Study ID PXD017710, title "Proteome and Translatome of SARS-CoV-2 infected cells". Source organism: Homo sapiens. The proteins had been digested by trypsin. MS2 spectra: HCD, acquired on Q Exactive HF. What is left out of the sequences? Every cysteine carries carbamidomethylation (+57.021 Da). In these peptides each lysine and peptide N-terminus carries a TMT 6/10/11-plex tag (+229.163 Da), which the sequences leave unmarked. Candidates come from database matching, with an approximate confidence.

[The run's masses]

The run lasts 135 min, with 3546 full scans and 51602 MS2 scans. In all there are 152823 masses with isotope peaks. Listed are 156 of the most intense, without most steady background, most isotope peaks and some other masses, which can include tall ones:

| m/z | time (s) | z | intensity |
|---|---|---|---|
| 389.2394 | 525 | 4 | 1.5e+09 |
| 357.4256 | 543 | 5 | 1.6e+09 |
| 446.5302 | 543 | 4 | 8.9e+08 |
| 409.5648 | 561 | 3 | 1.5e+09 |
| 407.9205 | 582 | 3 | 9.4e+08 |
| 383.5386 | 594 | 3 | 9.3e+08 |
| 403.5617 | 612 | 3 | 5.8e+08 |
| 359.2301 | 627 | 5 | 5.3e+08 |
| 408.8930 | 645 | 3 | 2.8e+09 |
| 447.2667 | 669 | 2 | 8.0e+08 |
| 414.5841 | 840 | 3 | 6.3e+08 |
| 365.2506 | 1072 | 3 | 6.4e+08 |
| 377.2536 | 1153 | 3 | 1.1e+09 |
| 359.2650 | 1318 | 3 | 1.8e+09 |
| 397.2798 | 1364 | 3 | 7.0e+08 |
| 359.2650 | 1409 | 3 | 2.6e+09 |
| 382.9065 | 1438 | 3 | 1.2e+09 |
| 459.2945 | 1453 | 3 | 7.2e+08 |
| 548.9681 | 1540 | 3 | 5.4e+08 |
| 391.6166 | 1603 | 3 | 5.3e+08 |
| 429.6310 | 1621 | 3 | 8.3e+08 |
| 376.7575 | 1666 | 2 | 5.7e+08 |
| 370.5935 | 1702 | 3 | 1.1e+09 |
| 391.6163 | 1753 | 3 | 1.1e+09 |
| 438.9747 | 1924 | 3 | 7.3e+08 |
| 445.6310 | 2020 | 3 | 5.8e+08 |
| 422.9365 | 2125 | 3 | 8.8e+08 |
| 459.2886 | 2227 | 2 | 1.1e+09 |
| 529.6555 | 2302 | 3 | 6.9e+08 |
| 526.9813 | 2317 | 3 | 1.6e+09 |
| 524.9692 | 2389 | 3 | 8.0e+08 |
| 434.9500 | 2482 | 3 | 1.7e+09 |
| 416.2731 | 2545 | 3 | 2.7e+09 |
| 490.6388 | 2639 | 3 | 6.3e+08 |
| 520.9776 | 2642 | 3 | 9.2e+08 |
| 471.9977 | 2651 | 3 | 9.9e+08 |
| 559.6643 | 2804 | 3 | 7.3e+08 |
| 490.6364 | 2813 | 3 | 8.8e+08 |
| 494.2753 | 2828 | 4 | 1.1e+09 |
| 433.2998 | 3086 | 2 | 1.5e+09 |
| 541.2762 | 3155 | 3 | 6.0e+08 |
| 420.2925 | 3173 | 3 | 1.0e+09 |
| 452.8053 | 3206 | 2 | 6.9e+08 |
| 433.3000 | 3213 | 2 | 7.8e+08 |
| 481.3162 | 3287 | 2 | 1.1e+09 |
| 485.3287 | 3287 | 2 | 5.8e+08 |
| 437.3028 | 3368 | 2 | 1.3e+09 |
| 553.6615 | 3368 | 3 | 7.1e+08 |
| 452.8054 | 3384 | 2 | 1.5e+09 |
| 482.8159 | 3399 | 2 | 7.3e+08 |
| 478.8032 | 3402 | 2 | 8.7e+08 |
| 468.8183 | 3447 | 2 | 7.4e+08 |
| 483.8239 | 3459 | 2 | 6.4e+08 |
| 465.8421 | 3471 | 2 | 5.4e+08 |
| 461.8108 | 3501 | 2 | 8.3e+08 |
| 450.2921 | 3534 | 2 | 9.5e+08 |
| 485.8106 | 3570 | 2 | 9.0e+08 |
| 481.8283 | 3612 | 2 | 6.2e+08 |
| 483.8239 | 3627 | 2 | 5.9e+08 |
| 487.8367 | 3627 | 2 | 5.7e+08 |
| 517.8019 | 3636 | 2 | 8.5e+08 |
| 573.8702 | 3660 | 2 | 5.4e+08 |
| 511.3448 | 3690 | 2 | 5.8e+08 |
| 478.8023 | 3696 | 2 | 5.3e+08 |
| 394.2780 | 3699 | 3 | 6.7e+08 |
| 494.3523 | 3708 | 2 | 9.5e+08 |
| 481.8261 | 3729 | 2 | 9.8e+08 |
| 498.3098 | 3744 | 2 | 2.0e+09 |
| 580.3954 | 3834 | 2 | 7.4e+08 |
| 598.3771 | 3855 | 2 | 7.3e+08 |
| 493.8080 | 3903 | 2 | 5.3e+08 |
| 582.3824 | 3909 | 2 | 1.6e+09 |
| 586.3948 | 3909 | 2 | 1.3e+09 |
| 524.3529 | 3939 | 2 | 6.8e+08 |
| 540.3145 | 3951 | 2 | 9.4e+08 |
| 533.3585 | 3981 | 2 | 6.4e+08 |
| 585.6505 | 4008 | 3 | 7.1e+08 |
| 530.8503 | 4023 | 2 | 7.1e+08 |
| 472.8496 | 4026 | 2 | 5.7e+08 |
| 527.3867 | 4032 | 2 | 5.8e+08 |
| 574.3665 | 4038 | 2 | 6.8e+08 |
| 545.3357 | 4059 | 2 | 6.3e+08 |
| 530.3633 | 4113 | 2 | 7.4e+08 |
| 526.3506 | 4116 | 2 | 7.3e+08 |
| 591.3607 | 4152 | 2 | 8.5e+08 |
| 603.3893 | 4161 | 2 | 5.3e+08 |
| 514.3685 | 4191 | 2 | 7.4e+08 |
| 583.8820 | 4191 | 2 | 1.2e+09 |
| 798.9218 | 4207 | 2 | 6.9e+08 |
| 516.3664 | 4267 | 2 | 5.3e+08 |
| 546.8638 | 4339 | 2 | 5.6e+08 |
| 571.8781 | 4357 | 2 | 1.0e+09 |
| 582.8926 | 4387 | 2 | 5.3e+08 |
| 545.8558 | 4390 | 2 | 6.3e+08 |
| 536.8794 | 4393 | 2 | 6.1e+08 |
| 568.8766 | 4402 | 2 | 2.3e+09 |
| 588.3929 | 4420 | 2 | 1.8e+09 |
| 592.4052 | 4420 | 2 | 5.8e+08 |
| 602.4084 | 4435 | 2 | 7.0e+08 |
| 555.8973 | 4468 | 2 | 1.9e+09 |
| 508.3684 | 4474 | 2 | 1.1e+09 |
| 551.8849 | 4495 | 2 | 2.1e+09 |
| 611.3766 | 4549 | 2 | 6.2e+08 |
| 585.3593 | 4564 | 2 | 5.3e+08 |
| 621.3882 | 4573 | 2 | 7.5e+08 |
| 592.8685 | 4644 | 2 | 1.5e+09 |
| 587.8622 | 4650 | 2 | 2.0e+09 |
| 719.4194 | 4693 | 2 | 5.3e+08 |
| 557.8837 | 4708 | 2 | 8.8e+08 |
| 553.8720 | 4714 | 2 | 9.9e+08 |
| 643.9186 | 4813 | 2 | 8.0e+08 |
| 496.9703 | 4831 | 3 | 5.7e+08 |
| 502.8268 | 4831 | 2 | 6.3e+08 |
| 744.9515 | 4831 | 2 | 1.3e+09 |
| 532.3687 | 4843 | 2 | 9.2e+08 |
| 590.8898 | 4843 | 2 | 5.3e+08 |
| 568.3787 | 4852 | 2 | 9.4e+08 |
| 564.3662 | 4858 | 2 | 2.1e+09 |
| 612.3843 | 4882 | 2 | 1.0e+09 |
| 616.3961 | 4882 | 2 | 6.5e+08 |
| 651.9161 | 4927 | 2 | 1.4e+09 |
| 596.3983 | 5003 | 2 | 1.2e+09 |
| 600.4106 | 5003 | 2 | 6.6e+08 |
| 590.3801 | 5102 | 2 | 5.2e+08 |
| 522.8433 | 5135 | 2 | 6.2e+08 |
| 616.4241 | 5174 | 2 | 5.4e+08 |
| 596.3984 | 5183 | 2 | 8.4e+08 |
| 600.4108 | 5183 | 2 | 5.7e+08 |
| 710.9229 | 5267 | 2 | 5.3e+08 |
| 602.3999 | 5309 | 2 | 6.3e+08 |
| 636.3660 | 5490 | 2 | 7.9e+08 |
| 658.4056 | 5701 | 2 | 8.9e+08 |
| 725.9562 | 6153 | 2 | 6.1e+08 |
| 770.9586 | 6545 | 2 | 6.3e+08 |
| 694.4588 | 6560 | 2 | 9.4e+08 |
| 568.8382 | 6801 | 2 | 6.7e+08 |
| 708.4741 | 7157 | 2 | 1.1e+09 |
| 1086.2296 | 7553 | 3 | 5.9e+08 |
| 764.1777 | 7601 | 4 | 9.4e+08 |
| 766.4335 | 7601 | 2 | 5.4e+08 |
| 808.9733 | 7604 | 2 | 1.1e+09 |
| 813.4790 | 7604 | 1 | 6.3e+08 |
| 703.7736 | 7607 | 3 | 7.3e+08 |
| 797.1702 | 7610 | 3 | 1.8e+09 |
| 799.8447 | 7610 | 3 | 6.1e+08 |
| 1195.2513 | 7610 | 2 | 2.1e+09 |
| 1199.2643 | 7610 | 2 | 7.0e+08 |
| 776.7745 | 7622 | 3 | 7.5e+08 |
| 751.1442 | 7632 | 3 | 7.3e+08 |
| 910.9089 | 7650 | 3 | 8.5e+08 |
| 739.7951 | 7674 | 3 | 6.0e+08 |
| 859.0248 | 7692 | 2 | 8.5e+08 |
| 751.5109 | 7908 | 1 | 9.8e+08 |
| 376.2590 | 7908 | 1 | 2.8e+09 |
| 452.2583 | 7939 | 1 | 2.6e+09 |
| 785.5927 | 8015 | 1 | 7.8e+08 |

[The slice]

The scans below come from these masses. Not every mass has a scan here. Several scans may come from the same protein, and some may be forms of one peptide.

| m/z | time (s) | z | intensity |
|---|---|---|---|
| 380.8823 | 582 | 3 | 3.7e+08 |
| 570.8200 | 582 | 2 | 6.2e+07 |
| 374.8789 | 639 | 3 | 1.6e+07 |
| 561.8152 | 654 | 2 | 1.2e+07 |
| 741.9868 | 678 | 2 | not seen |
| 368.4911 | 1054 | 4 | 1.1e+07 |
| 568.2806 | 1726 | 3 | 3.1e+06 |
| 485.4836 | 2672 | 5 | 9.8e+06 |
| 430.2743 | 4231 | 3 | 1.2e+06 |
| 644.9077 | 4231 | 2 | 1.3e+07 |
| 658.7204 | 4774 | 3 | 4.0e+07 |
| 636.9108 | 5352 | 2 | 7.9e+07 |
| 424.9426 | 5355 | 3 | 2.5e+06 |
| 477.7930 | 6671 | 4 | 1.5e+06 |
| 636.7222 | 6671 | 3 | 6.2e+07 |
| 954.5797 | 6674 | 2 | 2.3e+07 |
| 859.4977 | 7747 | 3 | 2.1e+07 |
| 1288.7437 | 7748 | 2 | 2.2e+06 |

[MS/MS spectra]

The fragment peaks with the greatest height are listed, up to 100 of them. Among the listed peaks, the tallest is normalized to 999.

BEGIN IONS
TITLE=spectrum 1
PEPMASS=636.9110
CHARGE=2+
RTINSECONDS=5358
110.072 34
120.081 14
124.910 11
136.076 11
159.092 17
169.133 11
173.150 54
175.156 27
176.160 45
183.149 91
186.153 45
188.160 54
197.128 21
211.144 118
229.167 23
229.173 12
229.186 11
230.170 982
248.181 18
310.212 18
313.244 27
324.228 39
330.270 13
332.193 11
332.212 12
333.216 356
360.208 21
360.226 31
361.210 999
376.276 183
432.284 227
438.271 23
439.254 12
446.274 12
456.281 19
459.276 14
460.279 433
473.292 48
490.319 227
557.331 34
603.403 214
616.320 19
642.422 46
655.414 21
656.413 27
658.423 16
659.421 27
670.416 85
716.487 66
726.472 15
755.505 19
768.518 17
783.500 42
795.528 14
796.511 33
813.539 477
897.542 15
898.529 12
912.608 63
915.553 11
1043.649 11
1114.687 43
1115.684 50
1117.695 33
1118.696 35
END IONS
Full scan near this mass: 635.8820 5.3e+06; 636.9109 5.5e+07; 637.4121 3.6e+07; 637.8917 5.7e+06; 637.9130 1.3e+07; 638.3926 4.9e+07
Best candidate: MVPLLNK
Chance of being right: 0.99
Protein: Junction plakoglobin (JUP, P14923)
Fragment assignments: {"int(VP-CO)": 169.133, "int(PL-CO)": 183.149, "int(VP)": 197.128, "int(PL)": 211.144, "whole tag": 230.170, "int(VPL)": 310.212, "int(PLL)": 324.228, "a1": 333.216, "b1": 361.210, "y1": 376.276, "a2": 432.284, "int(PLLN)": 438.271, "b2": 460.279, "y2-NH3": 473.292, "y2": 490.319, "b3": 557.331, "y3": 603.403, "a4": 642.422, "b4": 670.416, "y4": 716.487, "a5": 755.505, "b5": 783.500, "y5-NH3": 796.511, "y5": 813.539, "b6": 897.542, "y6": 912.608}

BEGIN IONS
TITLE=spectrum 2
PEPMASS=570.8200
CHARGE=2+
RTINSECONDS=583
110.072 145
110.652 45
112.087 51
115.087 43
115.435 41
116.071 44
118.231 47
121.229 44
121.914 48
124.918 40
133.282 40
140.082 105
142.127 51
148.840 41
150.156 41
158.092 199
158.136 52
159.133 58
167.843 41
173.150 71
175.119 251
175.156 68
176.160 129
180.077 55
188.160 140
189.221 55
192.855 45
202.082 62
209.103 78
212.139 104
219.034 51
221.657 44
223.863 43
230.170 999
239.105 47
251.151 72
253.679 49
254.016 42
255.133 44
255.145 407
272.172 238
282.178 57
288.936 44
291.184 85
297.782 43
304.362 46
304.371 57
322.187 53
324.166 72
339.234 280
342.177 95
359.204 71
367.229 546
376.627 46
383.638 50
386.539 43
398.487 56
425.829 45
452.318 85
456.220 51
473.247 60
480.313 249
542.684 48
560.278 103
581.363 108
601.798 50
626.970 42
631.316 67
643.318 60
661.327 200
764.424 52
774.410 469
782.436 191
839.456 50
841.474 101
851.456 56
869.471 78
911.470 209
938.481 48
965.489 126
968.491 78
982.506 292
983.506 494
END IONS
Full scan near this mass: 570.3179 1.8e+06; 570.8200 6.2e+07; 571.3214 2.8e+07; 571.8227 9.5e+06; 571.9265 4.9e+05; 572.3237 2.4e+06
Best candidate: HLTSNSPR
Chance of being right: 0.99
Protein: Junction plakoglobin (JUP, P14923)
Fragment assignments: {"imm(H)": 110.072, "imm(R-NH3)": 112.087, "y1-NH3": 158.092, "y1": 175.119, "int(SN)": 202.082, "whole tag": 230.170, "y2-NH3": 255.145, "y2": 272.172, "a1": 339.234, "y3-NH3": 342.177, "y3": 359.204, "b1": 367.229, "a2": 452.318, "y4-NH3": 456.220, "y4": 473.247, "b2": 480.313, "y5": 560.278, "b3": 581.363, "y6-H2O": 643.318, "y6": 661.327, "b5-H2O": 764.424, "y7": 774.410, "b5": 782.436, "a6": 841.474, "b6-H2O": 851.456, "b6": 869.471}

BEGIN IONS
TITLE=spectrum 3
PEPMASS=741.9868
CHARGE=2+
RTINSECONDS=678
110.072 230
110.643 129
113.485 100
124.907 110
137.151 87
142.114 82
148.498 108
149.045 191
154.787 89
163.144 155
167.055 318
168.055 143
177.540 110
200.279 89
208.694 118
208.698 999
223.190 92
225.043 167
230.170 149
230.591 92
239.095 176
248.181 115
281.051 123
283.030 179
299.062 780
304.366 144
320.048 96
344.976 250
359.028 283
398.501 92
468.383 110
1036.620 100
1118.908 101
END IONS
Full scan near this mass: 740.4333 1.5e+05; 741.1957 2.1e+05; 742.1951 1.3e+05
Best candidate: unidentified

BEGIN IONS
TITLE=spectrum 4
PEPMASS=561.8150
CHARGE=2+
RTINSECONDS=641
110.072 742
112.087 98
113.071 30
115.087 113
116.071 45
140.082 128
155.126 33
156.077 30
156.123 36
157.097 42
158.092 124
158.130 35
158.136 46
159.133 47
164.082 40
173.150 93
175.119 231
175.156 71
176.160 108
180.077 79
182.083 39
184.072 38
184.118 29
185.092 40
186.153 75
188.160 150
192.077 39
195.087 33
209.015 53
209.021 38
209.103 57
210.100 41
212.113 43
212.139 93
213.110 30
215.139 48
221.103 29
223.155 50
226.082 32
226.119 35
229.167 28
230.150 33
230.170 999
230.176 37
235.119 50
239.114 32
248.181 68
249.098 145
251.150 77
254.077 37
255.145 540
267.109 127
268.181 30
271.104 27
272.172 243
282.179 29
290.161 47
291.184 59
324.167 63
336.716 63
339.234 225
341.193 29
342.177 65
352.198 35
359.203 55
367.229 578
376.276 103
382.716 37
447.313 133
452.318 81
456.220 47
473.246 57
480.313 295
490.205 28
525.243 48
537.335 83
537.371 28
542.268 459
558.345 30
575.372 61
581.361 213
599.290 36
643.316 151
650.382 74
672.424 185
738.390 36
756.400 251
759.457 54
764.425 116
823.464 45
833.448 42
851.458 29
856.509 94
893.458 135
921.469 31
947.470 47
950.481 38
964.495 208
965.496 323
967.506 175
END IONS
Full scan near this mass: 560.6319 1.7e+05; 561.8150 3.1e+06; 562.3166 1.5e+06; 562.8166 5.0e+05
Relative to scan 2, this peptide measures about 18.01 Da lighter. Recurring here: scan 2's b1, b2, b3, y1, y2, y3 and y4. Moved by the same mass: scan 2's b5 to 764.425, b6 to 851.458, y5 to 542.268, y6 to 643.316, y7 to 756.400.
Best candidate: HLTS[Dehydrated]NSPR
Chance of being right: 0.90
Protein: Junction plakoglobin (JUP, P14923)
Fragment assignments: {"imm(H)": 110.072, "imm(R-NH3)": 112.087, "int(S[Dehydrated]N-CO)": 156.077, "int(SP-CO)": 157.097, "y1-NH3": 158.092, "y1": 175.119, "int(S[Dehydrated]N)": 184.072, "int(SP)": 185.092, "int(LT)": 215.139, "whole tag": 230.170, "y2-NH3": 255.145, "int(S[Dehydrated]NS)": 271.104, "y2": 272.172, "a1": 339.234, "y3-H2O": 341.193, "y3-NH3": 342.177, "y3": 359.203, "b1": 367.229, "b5(2+)": 382.716, "a2": 452.318, "y4-NH3": 456.220, "y4": 473.246, "b2": 480.313, "y5-NH3": 525.243, "y5": 542.268, "b3": 581.361, "y6": 643.316, "b4": 650.382, "y7-H2O": 738.390, "y7": 756.400, "b5": 764.425, "a6": 823.464, "b6-H2O": 833.448, "b6": 851.458}

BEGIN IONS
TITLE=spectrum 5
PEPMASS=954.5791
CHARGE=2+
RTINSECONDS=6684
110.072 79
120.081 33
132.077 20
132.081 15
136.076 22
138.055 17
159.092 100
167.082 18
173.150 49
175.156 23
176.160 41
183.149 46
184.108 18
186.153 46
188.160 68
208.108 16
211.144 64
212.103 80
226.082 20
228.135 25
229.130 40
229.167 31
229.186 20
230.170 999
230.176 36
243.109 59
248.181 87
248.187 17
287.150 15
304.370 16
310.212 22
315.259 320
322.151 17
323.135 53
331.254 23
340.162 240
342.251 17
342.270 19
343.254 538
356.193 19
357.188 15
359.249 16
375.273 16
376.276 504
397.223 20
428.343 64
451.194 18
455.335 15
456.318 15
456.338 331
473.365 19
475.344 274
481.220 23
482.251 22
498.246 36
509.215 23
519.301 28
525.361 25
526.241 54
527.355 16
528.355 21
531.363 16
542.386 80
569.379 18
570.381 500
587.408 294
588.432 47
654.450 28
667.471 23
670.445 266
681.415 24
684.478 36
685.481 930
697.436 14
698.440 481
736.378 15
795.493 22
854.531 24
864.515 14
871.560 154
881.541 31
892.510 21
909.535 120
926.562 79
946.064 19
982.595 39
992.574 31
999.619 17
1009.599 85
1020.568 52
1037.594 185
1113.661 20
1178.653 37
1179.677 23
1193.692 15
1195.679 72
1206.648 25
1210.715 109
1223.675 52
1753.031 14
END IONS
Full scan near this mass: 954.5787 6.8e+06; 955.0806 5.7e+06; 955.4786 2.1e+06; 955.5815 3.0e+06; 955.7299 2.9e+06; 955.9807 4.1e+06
Best candidate: LLNQPNQWPLVK
Chance of being right: 0.99
Protein: Junction plakoglobin (JUP, P14923)
Fragment assignments: {"imm(W)": 159.092, "int(PL-CO)": 183.149, "int(PN-CO)": 184.108, "int(PL)": 211.144, "int(PN)": 212.103, "int(LN)": 228.135, "whole tag": 230.170, "int(NQ)": 243.109, "int(PLV)": 310.212, "a1": 315.259, "int(NQP)": 340.162, "b1": 343.254, "int(LNQ)": 356.193, "y1-NH3": 359.249, "y1": 376.276, "int(WPL)": 397.223, "a2": 428.343, "b2": 456.338, "y2": 475.344, "int(PNQW)": 526.241, "a3": 542.386, "b3": 570.381, "y3": 588.432, "y4-H2O": 667.471, "a4": 670.445, "b4-NH3": 681.415, "y4": 685.481, "b4": 698.440, "int(PNQWPL)": 736.378, "b5": 795.493, "y5-NH3": 854.531, "y5": 871.560, "a6": 881.541, "b6-NH3": 892.510, "b6": 909.535, "precursor-NH3(2+)": 946.064, "y6-NH3": 982.595, "y6": 999.619, "a7": 1009.599, "b7-NH3": 1020.568, "b7": 1037.594, "y7": 1113.661, "y8-NH3": 1193.692, "a8": 1195.679, "b8-NH3": 1206.648, "y8": 1210.715, "b8": 1223.675}

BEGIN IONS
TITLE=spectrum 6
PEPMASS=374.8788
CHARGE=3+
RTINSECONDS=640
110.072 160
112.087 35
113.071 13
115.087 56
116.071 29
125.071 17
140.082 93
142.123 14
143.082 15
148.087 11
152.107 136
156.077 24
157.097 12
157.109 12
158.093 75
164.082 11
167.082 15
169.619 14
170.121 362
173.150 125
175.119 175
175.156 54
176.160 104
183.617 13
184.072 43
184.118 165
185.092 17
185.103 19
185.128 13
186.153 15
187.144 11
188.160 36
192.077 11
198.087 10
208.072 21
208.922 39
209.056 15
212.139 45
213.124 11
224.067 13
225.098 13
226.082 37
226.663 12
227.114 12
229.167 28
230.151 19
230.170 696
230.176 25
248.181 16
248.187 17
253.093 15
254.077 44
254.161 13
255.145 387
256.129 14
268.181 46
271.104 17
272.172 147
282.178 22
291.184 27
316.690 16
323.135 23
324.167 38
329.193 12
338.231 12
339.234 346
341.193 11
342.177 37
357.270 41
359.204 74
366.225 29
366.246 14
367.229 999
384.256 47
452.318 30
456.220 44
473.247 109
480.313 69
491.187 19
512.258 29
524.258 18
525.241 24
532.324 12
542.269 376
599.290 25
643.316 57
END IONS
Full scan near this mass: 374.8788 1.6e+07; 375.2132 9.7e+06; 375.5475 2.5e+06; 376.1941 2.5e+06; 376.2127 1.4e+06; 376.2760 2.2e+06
The same neutral mass as scan 4, in a different charge state and at about the same time. Recurring here: scan 4's b1, b2, y1, y2, y3, y4, y5 and y6.
Best candidate: HLTS[Dehydrated]NSPR
Chance of being right: 0.90
Protein: Junction plakoglobin (JUP, P14923)
Fragment assignments: {"imm(H)": 110.072, "imm(R-NH3)": 112.087, "int(S[Dehydrated]N-CO)": 156.077, "int(SP-CO)": 157.097, "y1-H2O": 157.109, "y1-NH3": 158.093, "int(SP-H2O)": 167.082, "y1": 175.119, "int(S[Dehydrated]N)": 184.072, "b1(2+)": 184.118, "int(SP)": 185.092, "whole tag": 230.170, "int(S[Dehydrated]NS-H2O)": 253.093, "y2-H2O": 254.161, "y2-NH3": 255.145, "int(S[Dehydrated]NS)": 271.104, "y2": 272.172, "b3-H2O(2+)": 282.178, "b3(2+)": 291.184, "b4-H2O(2+)": 316.690, "a1": 339.234, "y3-H2O": 341.193, "y3-NH3": 342.177, "y3": 359.204, "b1": 367.229, "a2": 452.318, "y4-NH3": 456.220, "y4": 473.247, "b2": 480.313, "y5-H2O": 524.258, "y5-NH3": 525.241, "y5": 542.269, "y6": 643.316}

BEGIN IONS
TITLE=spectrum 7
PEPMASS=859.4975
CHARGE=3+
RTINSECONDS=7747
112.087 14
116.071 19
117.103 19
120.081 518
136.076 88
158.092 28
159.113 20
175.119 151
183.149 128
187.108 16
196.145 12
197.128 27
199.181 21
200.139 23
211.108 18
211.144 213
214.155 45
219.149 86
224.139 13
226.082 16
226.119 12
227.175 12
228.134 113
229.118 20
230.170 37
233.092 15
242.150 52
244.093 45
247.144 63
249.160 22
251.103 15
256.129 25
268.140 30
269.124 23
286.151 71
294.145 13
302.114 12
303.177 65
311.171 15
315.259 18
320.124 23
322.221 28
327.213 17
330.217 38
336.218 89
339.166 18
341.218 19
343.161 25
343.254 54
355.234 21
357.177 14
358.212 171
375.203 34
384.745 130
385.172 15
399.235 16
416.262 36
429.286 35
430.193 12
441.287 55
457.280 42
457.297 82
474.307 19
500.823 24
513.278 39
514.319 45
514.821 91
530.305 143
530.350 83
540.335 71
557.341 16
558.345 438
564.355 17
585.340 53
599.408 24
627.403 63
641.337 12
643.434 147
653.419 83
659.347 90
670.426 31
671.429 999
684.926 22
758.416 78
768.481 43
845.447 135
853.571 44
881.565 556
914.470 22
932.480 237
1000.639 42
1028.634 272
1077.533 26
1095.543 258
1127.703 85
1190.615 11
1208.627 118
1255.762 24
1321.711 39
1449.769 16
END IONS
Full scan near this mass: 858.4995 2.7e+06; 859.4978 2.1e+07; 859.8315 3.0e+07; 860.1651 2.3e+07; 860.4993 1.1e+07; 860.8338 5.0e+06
Best candidate: LNTIPLFVQLLYSSVENIQR
Chance of being right: 0.99
Protein: Junction plakoglobin (JUP, P14923)
Fragment assignments: {"imm(R-NH3)": 112.087, "imm(F)": 120.081, "imm(Y)": 136.076, "y1-NH3": 158.092, "int(SV-CO)": 159.113, "y1": 175.119, "int(IP-CO)": 183.149, "int(SV)": 187.108, "int(LL-CO)": 199.181, "int(VQ-CO)": 200.139, "int(VE-H2O)": 211.108, "int(IP)": 211.144, "int(QL-CO)": 214.155, "int(FV-CO)": 219.149, "int(EN-H2O)": 226.082, "int(LL)": 227.175, "int(VQ)": 228.134, "int(VE)": 229.118, "whole tag": 230.170, "int(YS-H2O)": 233.092, "int(QL)": 242.150, "int(EN)": 244.093, "int(FV)": 247.144, "int(YS)": 251.103, "y2-NH3": 286.151, "y2": 303.177, "a1": 315.259, "int(ENI-H2O)": 339.166, "int(VQL)": 341.218, "int(VEN)": 343.161, "b1": 343.254, "int(QLL)": 355.234, "int(ENI)": 357.177, "int(PLF)": 358.212, "int(FVQ)": 375.203, "y3-NH3": 399.235, "y3": 416.262, "int(SVEN)": 430.193, "int(PLFV)": 457.280, "b2": 457.297, "y4-NH3": 513.278, "y4": 530.305, "a3": 530.350, "b3-H2O": 540.335, "b3": 558.345, "int(PLFVQ)": 585.340, "y5-H2O": 641.337, "a4": 643.434, "b4-H2O": 653.419, "y5": 659.347, "b4": 671.429, "y6": 758.416, "b5": 768.481, "y7": 845.447, "a6": 853.571, "b6": 881.565, "y8-H2O": 914.470, "y8": 932.480, "a7": 1000.639, "b7": 1028.634, "y9-H2O": 1077.533, "y9": 1095.543, "b8": 1127.703, "y10-H2O": 1190.615, "y10": 1208.627, "b9": 1255.762, "y11": 1321.711, "y12": 1449.769}

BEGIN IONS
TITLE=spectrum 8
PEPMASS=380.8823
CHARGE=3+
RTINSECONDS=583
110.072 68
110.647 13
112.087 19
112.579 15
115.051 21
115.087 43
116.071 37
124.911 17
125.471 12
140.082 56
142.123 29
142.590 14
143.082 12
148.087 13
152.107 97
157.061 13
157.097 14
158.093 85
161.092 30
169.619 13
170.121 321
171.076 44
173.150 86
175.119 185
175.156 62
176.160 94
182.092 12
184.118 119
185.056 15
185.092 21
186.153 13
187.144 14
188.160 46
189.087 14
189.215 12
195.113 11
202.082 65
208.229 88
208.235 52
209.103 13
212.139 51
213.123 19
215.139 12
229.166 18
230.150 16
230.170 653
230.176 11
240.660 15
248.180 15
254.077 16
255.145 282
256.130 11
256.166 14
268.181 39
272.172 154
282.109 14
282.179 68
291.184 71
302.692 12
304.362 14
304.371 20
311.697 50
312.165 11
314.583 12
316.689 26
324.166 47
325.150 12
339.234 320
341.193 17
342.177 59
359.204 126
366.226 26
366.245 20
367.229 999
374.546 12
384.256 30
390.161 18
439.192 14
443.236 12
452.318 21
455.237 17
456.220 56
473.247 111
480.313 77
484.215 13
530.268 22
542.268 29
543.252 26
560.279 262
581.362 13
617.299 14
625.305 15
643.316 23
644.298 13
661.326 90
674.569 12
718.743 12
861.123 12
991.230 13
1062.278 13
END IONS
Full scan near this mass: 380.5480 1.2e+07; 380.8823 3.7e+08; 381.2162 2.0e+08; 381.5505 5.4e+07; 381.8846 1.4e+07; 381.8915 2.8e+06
Same neutral mass as scan 2, at another charge and at about the same time. Recurring here: that scan's b2, b3, y1, y2, y3, y4, y5 and y6.
Best candidate: HLTSNSPR
Chance of being right: 0.99
Protein: Junction plakoglobin (JUP, P14923)
Fragment assignments: {"imm(H)": 110.072, "imm(R-NH3)": 112.087, "int(SP-CO)": 157.097, "y1-NH3": 158.093, "int(TS-CO)": 161.092, "int(TS-H2O)": 171.076, "y1": 175.119, "b1(2+)": 184.118, "int(SP)": 185.092, "int(LT-CO)": 187.144, "int(TS)": 189.087, "int(SN)": 202.082, "int(LT)": 215.139, "whole tag": 230.170, "b2(2+)": 240.660, "y2-NH3": 255.145, "y2": 272.172, "b3-H2O(2+)": 282.179, "b3(2+)": 291.184, "a1": 339.234, "y3-H2O": 341.193, "y3-NH3": 342.177, "y3": 359.204, "b1": 367.229, "int(TSNS)": 390.161, "a2": 452.318, "y4-H2O": 455.237, "y4-NH3": 456.220, "y4": 473.247, "b2": 480.313, "y5-H2O": 542.268, "y5-NH3": 543.252, "y5": 560.279, "b3": 581.362, "y6-H2O": 643.316, "y6-NH3": 644.298, "y6": 661.326}

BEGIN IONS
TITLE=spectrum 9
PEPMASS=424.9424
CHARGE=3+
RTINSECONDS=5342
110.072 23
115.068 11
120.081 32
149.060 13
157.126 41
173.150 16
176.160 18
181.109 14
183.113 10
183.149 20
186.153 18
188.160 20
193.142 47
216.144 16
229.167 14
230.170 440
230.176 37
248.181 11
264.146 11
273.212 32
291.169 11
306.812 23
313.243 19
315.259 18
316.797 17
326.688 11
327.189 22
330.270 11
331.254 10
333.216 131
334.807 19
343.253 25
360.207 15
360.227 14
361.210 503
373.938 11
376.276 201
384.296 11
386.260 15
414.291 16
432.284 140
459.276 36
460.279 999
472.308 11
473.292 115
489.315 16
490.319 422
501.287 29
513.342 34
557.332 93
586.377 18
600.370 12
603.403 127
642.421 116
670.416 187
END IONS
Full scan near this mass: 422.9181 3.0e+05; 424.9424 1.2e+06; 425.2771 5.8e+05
Same neutral mass as scan 1, at another charge and at about the same time. Shared peaks include scan 1's b1, b2, b3, b4, y1, y2 and y3.
Best candidate: MVPLLNK
Chance of being right: 0.99
Protein: Junction plakoglobin (JUP, P14923)
Fragment assignments: {"whole tag": 230.170, "a1": 333.216, "b1": 361.210, "y1": 376.276, "a2": 432.284, "b2": 460.279, "y2-H2O": 472.308, "y2-NH3": 473.292, "y2": 490.319, "b3": 557.332, "y3-NH3": 586.377, "y3": 603.403, "a4": 642.421, "b4": 670.416}

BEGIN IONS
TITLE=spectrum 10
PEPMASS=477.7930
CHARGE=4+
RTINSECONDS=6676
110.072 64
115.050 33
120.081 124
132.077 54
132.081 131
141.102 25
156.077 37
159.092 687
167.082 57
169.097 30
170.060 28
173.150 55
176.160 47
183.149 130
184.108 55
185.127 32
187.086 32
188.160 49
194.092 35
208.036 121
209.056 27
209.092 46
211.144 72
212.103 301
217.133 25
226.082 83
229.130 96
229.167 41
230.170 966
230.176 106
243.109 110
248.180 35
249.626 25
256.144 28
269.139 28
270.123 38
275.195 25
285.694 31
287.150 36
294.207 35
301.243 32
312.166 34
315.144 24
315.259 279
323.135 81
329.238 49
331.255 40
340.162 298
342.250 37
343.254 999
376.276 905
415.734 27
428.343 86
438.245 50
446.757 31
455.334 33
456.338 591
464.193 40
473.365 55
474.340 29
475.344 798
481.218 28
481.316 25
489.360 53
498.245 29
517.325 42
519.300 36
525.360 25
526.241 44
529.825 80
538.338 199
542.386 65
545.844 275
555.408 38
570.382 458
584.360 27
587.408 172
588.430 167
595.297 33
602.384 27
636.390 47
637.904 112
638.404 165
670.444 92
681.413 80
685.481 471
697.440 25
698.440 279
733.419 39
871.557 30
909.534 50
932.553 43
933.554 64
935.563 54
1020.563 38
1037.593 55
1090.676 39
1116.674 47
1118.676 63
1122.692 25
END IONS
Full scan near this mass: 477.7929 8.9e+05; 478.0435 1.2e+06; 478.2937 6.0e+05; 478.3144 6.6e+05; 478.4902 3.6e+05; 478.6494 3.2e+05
Same neutral mass as scan 5, at another charge and at about the same time. Shared peaks include that scan's b4, b6, b7, y1, y2, y3, y4 and y5.
Best candidate: LLNQPNQWPLVK
Chance of being right: 0.99
Protein: Junction plakoglobin (JUP, P14923)
Fragment assignments: {"imm(W)": 159.092, "int(PL-CO)": 183.149, "int(PN-CO)": 184.108, "int(PL)": 211.144, "int(PN)": 212.103, "whole tag": 230.170, "int(NQ)": 243.109, "int(QW-CO)": 287.150, "int(QW)": 315.144, "a1": 315.259, "int(NQP)": 340.162, "b1": 343.254, "y1": 376.276, "a2": 428.343, "b2": 456.338, "y2": 475.344, "int(PNQW)": 526.241, "a3": 542.386, "b3": 570.382, "y3": 588.430, "a4": 670.444, "b4-NH3": 681.413, "y4": 685.481, "b4": 698.440, "y5": 871.557, "b6": 909.534, "b7-NH3": 1020.563, "b7": 1037.593}

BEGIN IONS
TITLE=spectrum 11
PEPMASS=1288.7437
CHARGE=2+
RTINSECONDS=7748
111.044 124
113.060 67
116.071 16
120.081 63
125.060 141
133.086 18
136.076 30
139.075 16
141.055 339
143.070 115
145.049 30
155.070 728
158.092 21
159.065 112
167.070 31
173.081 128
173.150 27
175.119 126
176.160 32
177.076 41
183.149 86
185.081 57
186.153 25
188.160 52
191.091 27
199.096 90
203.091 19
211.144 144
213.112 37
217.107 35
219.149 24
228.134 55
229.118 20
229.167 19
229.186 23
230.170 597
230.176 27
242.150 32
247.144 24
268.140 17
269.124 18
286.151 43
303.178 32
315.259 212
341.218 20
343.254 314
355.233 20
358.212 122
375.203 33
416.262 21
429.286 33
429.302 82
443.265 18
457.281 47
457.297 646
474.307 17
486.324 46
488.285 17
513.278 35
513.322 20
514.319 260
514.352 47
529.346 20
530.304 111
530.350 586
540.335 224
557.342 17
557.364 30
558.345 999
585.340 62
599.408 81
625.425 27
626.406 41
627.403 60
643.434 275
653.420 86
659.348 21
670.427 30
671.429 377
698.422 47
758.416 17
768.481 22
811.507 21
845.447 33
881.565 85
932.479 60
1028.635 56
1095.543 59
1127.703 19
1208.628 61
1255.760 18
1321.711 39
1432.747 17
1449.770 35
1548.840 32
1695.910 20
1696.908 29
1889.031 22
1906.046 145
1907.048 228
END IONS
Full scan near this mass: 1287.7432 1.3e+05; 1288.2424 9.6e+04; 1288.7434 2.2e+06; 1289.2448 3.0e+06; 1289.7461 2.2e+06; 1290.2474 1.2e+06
Same neutral mass as scan 7, at another charge and at about the same time. Recurring here: that scan's y5, y6, y7, y8, y9, y10, y11 and y12.
Best candidate: LNTIPLFVQLLYSSVENIQR
Chance of being right: 0.99
Protein: Junction plakoglobin (JUP, P14923)
Fragment assignments: {"imm(F)": 120.081, "imm(Y)": 136.076, "y1-NH3": 158.092, "y1": 175.119, "int(IP-CO)": 183.149, "int(IP)": 211.144, "int(FV-CO)": 219.149, "int(VQ)": 228.134, "int(VE)": 229.118, "whole tag": 230.170, "int(QL)": 242.150, "int(FV)": 247.144, "y2-NH3": 286.151, "y2": 303.178, "a1": 315.259, "int(VQL)": 341.218, "b1": 343.254, "int(QLL)": 355.233, "int(PLF)": 358.212, "int(FVQ)": 375.203, "y3": 416.262, "a2": 429.302, "int(PLFV)": 457.281, "b2": 457.297, "int(LFVQ)": 488.285, "y4-NH3": 513.278, "y4": 530.304, "a3": 530.350, "b3-H2O": 540.335, "b3": 558.345, "int(PLFVQ)": 585.340, "a4": 643.434, "b4-H2O": 653.420, "y5": 659.348, "b4": 671.429, "int(PLFVQL)": 698.422, "y6": 758.416, "b5": 768.481, "y7": 845.447, "b6": 881.565, "y8": 932.479, "b7": 1028.635, "y9": 1095.543, "b8": 1127.703, "y10": 1208.628, "b9": 1255.760, "y11": 1321.711, "y12-NH3": 1432.747, "y12": 1449.770, "y13": 1548.840, "y14": 1695.910, "y14 isotope": 1696.908, "y16-NH3": 1889.031, "y16": 1906.046, "y16 isotope": 1907.048}

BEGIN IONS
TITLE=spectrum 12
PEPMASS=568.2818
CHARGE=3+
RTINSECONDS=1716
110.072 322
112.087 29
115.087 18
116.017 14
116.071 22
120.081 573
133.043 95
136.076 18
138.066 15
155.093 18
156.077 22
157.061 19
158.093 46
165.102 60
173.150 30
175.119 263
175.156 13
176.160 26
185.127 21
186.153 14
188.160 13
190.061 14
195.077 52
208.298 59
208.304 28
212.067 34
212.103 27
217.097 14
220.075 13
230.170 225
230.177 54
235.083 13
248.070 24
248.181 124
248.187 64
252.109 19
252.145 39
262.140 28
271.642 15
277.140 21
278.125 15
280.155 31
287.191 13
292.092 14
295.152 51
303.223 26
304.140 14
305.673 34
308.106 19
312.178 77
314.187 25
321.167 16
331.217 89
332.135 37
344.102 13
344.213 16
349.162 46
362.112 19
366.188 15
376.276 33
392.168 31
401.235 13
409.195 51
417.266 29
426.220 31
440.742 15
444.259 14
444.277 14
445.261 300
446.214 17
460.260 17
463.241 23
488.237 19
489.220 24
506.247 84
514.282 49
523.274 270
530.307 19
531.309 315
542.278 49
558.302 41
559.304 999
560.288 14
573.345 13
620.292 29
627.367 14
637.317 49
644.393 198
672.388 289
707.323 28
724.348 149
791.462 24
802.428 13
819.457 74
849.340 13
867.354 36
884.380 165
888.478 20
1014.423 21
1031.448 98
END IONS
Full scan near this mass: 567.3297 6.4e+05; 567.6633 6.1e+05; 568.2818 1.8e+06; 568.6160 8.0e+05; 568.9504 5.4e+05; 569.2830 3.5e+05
Best candidate: TNNIFCSNPNHR
Chance of being right: 0.99
Protein: Protein PML (PML, P29590)
Fragment assignments: {"imm(H)": 110.072, "imm(R-NH3)": 112.087, "imm(F)": 120.081, "imm(C(cam))": 133.043, "y1-NH3": 158.093, "y1": 175.119, "int(NP)": 212.103, "int(CS-CO)": 220.075, "whole tag": 230.170, "int(CS)": 248.070, "int(NH)": 252.109, "y4(2+)": 262.140, "y2-NH3": 295.152, "a1": 303.223, "int(FC)": 308.106, "y2": 312.178, "b1": 331.217, "int(CSN-H2O)": 344.102, "int(PNH)": 349.162, "int(CSN)": 362.112, "y3-NH3": 409.195, "a2": 417.266, "y3": 426.220, "b2": 445.261, "y4-NH3": 506.247, "y4": 523.274, "a3": 531.309, "b3-NH3": 542.278, "b3": 559.304, "y5-NH3": 620.292, "y5": 637.317, "a4": 644.393, "b4": 672.388, "y6-NH3": 707.323, "y6": 724.348, "a5": 791.462, "b5-NH3": 802.428, "b5": 819.457, "y7-NH3": 867.354, "y7": 884.380, "y8-NH3": 1014.423, "y8": 1031.448}

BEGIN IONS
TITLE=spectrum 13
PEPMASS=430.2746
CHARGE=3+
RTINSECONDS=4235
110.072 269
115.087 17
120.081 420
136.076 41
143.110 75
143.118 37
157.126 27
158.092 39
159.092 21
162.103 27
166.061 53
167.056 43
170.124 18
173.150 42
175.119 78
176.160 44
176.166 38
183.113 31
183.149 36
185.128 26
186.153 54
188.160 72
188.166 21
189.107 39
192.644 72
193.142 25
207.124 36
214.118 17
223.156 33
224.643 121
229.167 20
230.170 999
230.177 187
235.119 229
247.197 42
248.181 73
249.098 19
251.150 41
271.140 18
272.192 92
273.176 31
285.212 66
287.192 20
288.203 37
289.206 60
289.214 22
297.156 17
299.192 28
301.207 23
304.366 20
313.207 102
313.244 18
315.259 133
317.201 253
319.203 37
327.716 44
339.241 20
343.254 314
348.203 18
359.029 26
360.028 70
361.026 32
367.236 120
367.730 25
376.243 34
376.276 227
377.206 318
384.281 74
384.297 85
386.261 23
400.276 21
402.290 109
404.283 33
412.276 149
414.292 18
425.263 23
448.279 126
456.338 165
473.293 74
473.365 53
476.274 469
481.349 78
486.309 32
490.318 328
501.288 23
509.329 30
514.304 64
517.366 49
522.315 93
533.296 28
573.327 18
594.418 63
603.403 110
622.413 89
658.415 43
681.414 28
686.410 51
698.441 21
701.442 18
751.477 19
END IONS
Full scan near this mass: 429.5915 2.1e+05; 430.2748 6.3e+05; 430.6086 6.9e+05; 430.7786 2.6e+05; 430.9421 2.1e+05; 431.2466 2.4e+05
Against scan 1, this peptide measures about 15.99 Da heavier. Shared peaks include scan 1's y1, y2 and y3. Shifted by that mass: that scan's b1 to 377.206, b2 to 476.274, b3 to 573.327, b4 to 686.410.
Best candidate: M[Oxidation]VPLLNK
Chance of being right: 0.99
Protein: Junction plakoglobin (JUP, P14923)
Fragment assignments: {"whole tag": 230.170, "y1": 376.276, "b1": 377.206, "b2-CH4SO": 412.276, "a2": 448.279, "y2-NH3": 473.293, "b2": 476.274, "y2": 490.318, "b3-CH4SO": 509.329, "b3": 573.327, "y3": 603.403, "b4-CH4SO": 622.413, "a4": 658.415, "b4": 686.410}

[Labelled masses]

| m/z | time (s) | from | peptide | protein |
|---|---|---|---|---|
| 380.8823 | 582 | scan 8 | HLTSNSPR | JUP |
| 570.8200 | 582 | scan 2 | HLTSNSPR | JUP |
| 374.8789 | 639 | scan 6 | HLTS[Dehydrated]NSPR | JUP |
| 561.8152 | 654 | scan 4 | HLTS[Dehydrated]NSPR | JUP |
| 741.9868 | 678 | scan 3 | unknown | - |
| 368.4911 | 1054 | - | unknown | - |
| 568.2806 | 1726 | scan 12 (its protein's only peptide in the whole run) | TNNIFCSNPNHR | PML (rests on one peptide) |
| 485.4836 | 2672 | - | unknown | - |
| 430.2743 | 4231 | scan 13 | M[Oxidation]VPLLNK | JUP |
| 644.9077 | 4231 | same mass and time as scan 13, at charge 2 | M[Oxidation]VPLLNK | JUP |
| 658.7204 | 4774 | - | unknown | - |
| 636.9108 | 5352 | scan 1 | MVPLLNK | JUP |
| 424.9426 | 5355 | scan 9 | MVPLLNK | JUP |
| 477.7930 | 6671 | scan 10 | LLNQPNQWPLVK | JUP |
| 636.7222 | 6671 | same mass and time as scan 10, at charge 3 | LLNQPNQWPLVK | JUP |
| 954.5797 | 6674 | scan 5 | LLNQPNQWPLVK | JUP |
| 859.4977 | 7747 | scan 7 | LNTIPLFVQLLYSSVENIQR | JUP |
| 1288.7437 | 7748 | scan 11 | LNTIPLFVQLLYSSVENIQR | JUP |

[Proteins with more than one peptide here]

- Scans 1, 2, 4, 5, 6, 7, 8, 9, 10, 11 and 13: 4 peptides of Junction plakoglobin (JUP, P14923). These scans cover residues 273-279, 360-367, 488-499 and 583-602 of its 745 residues.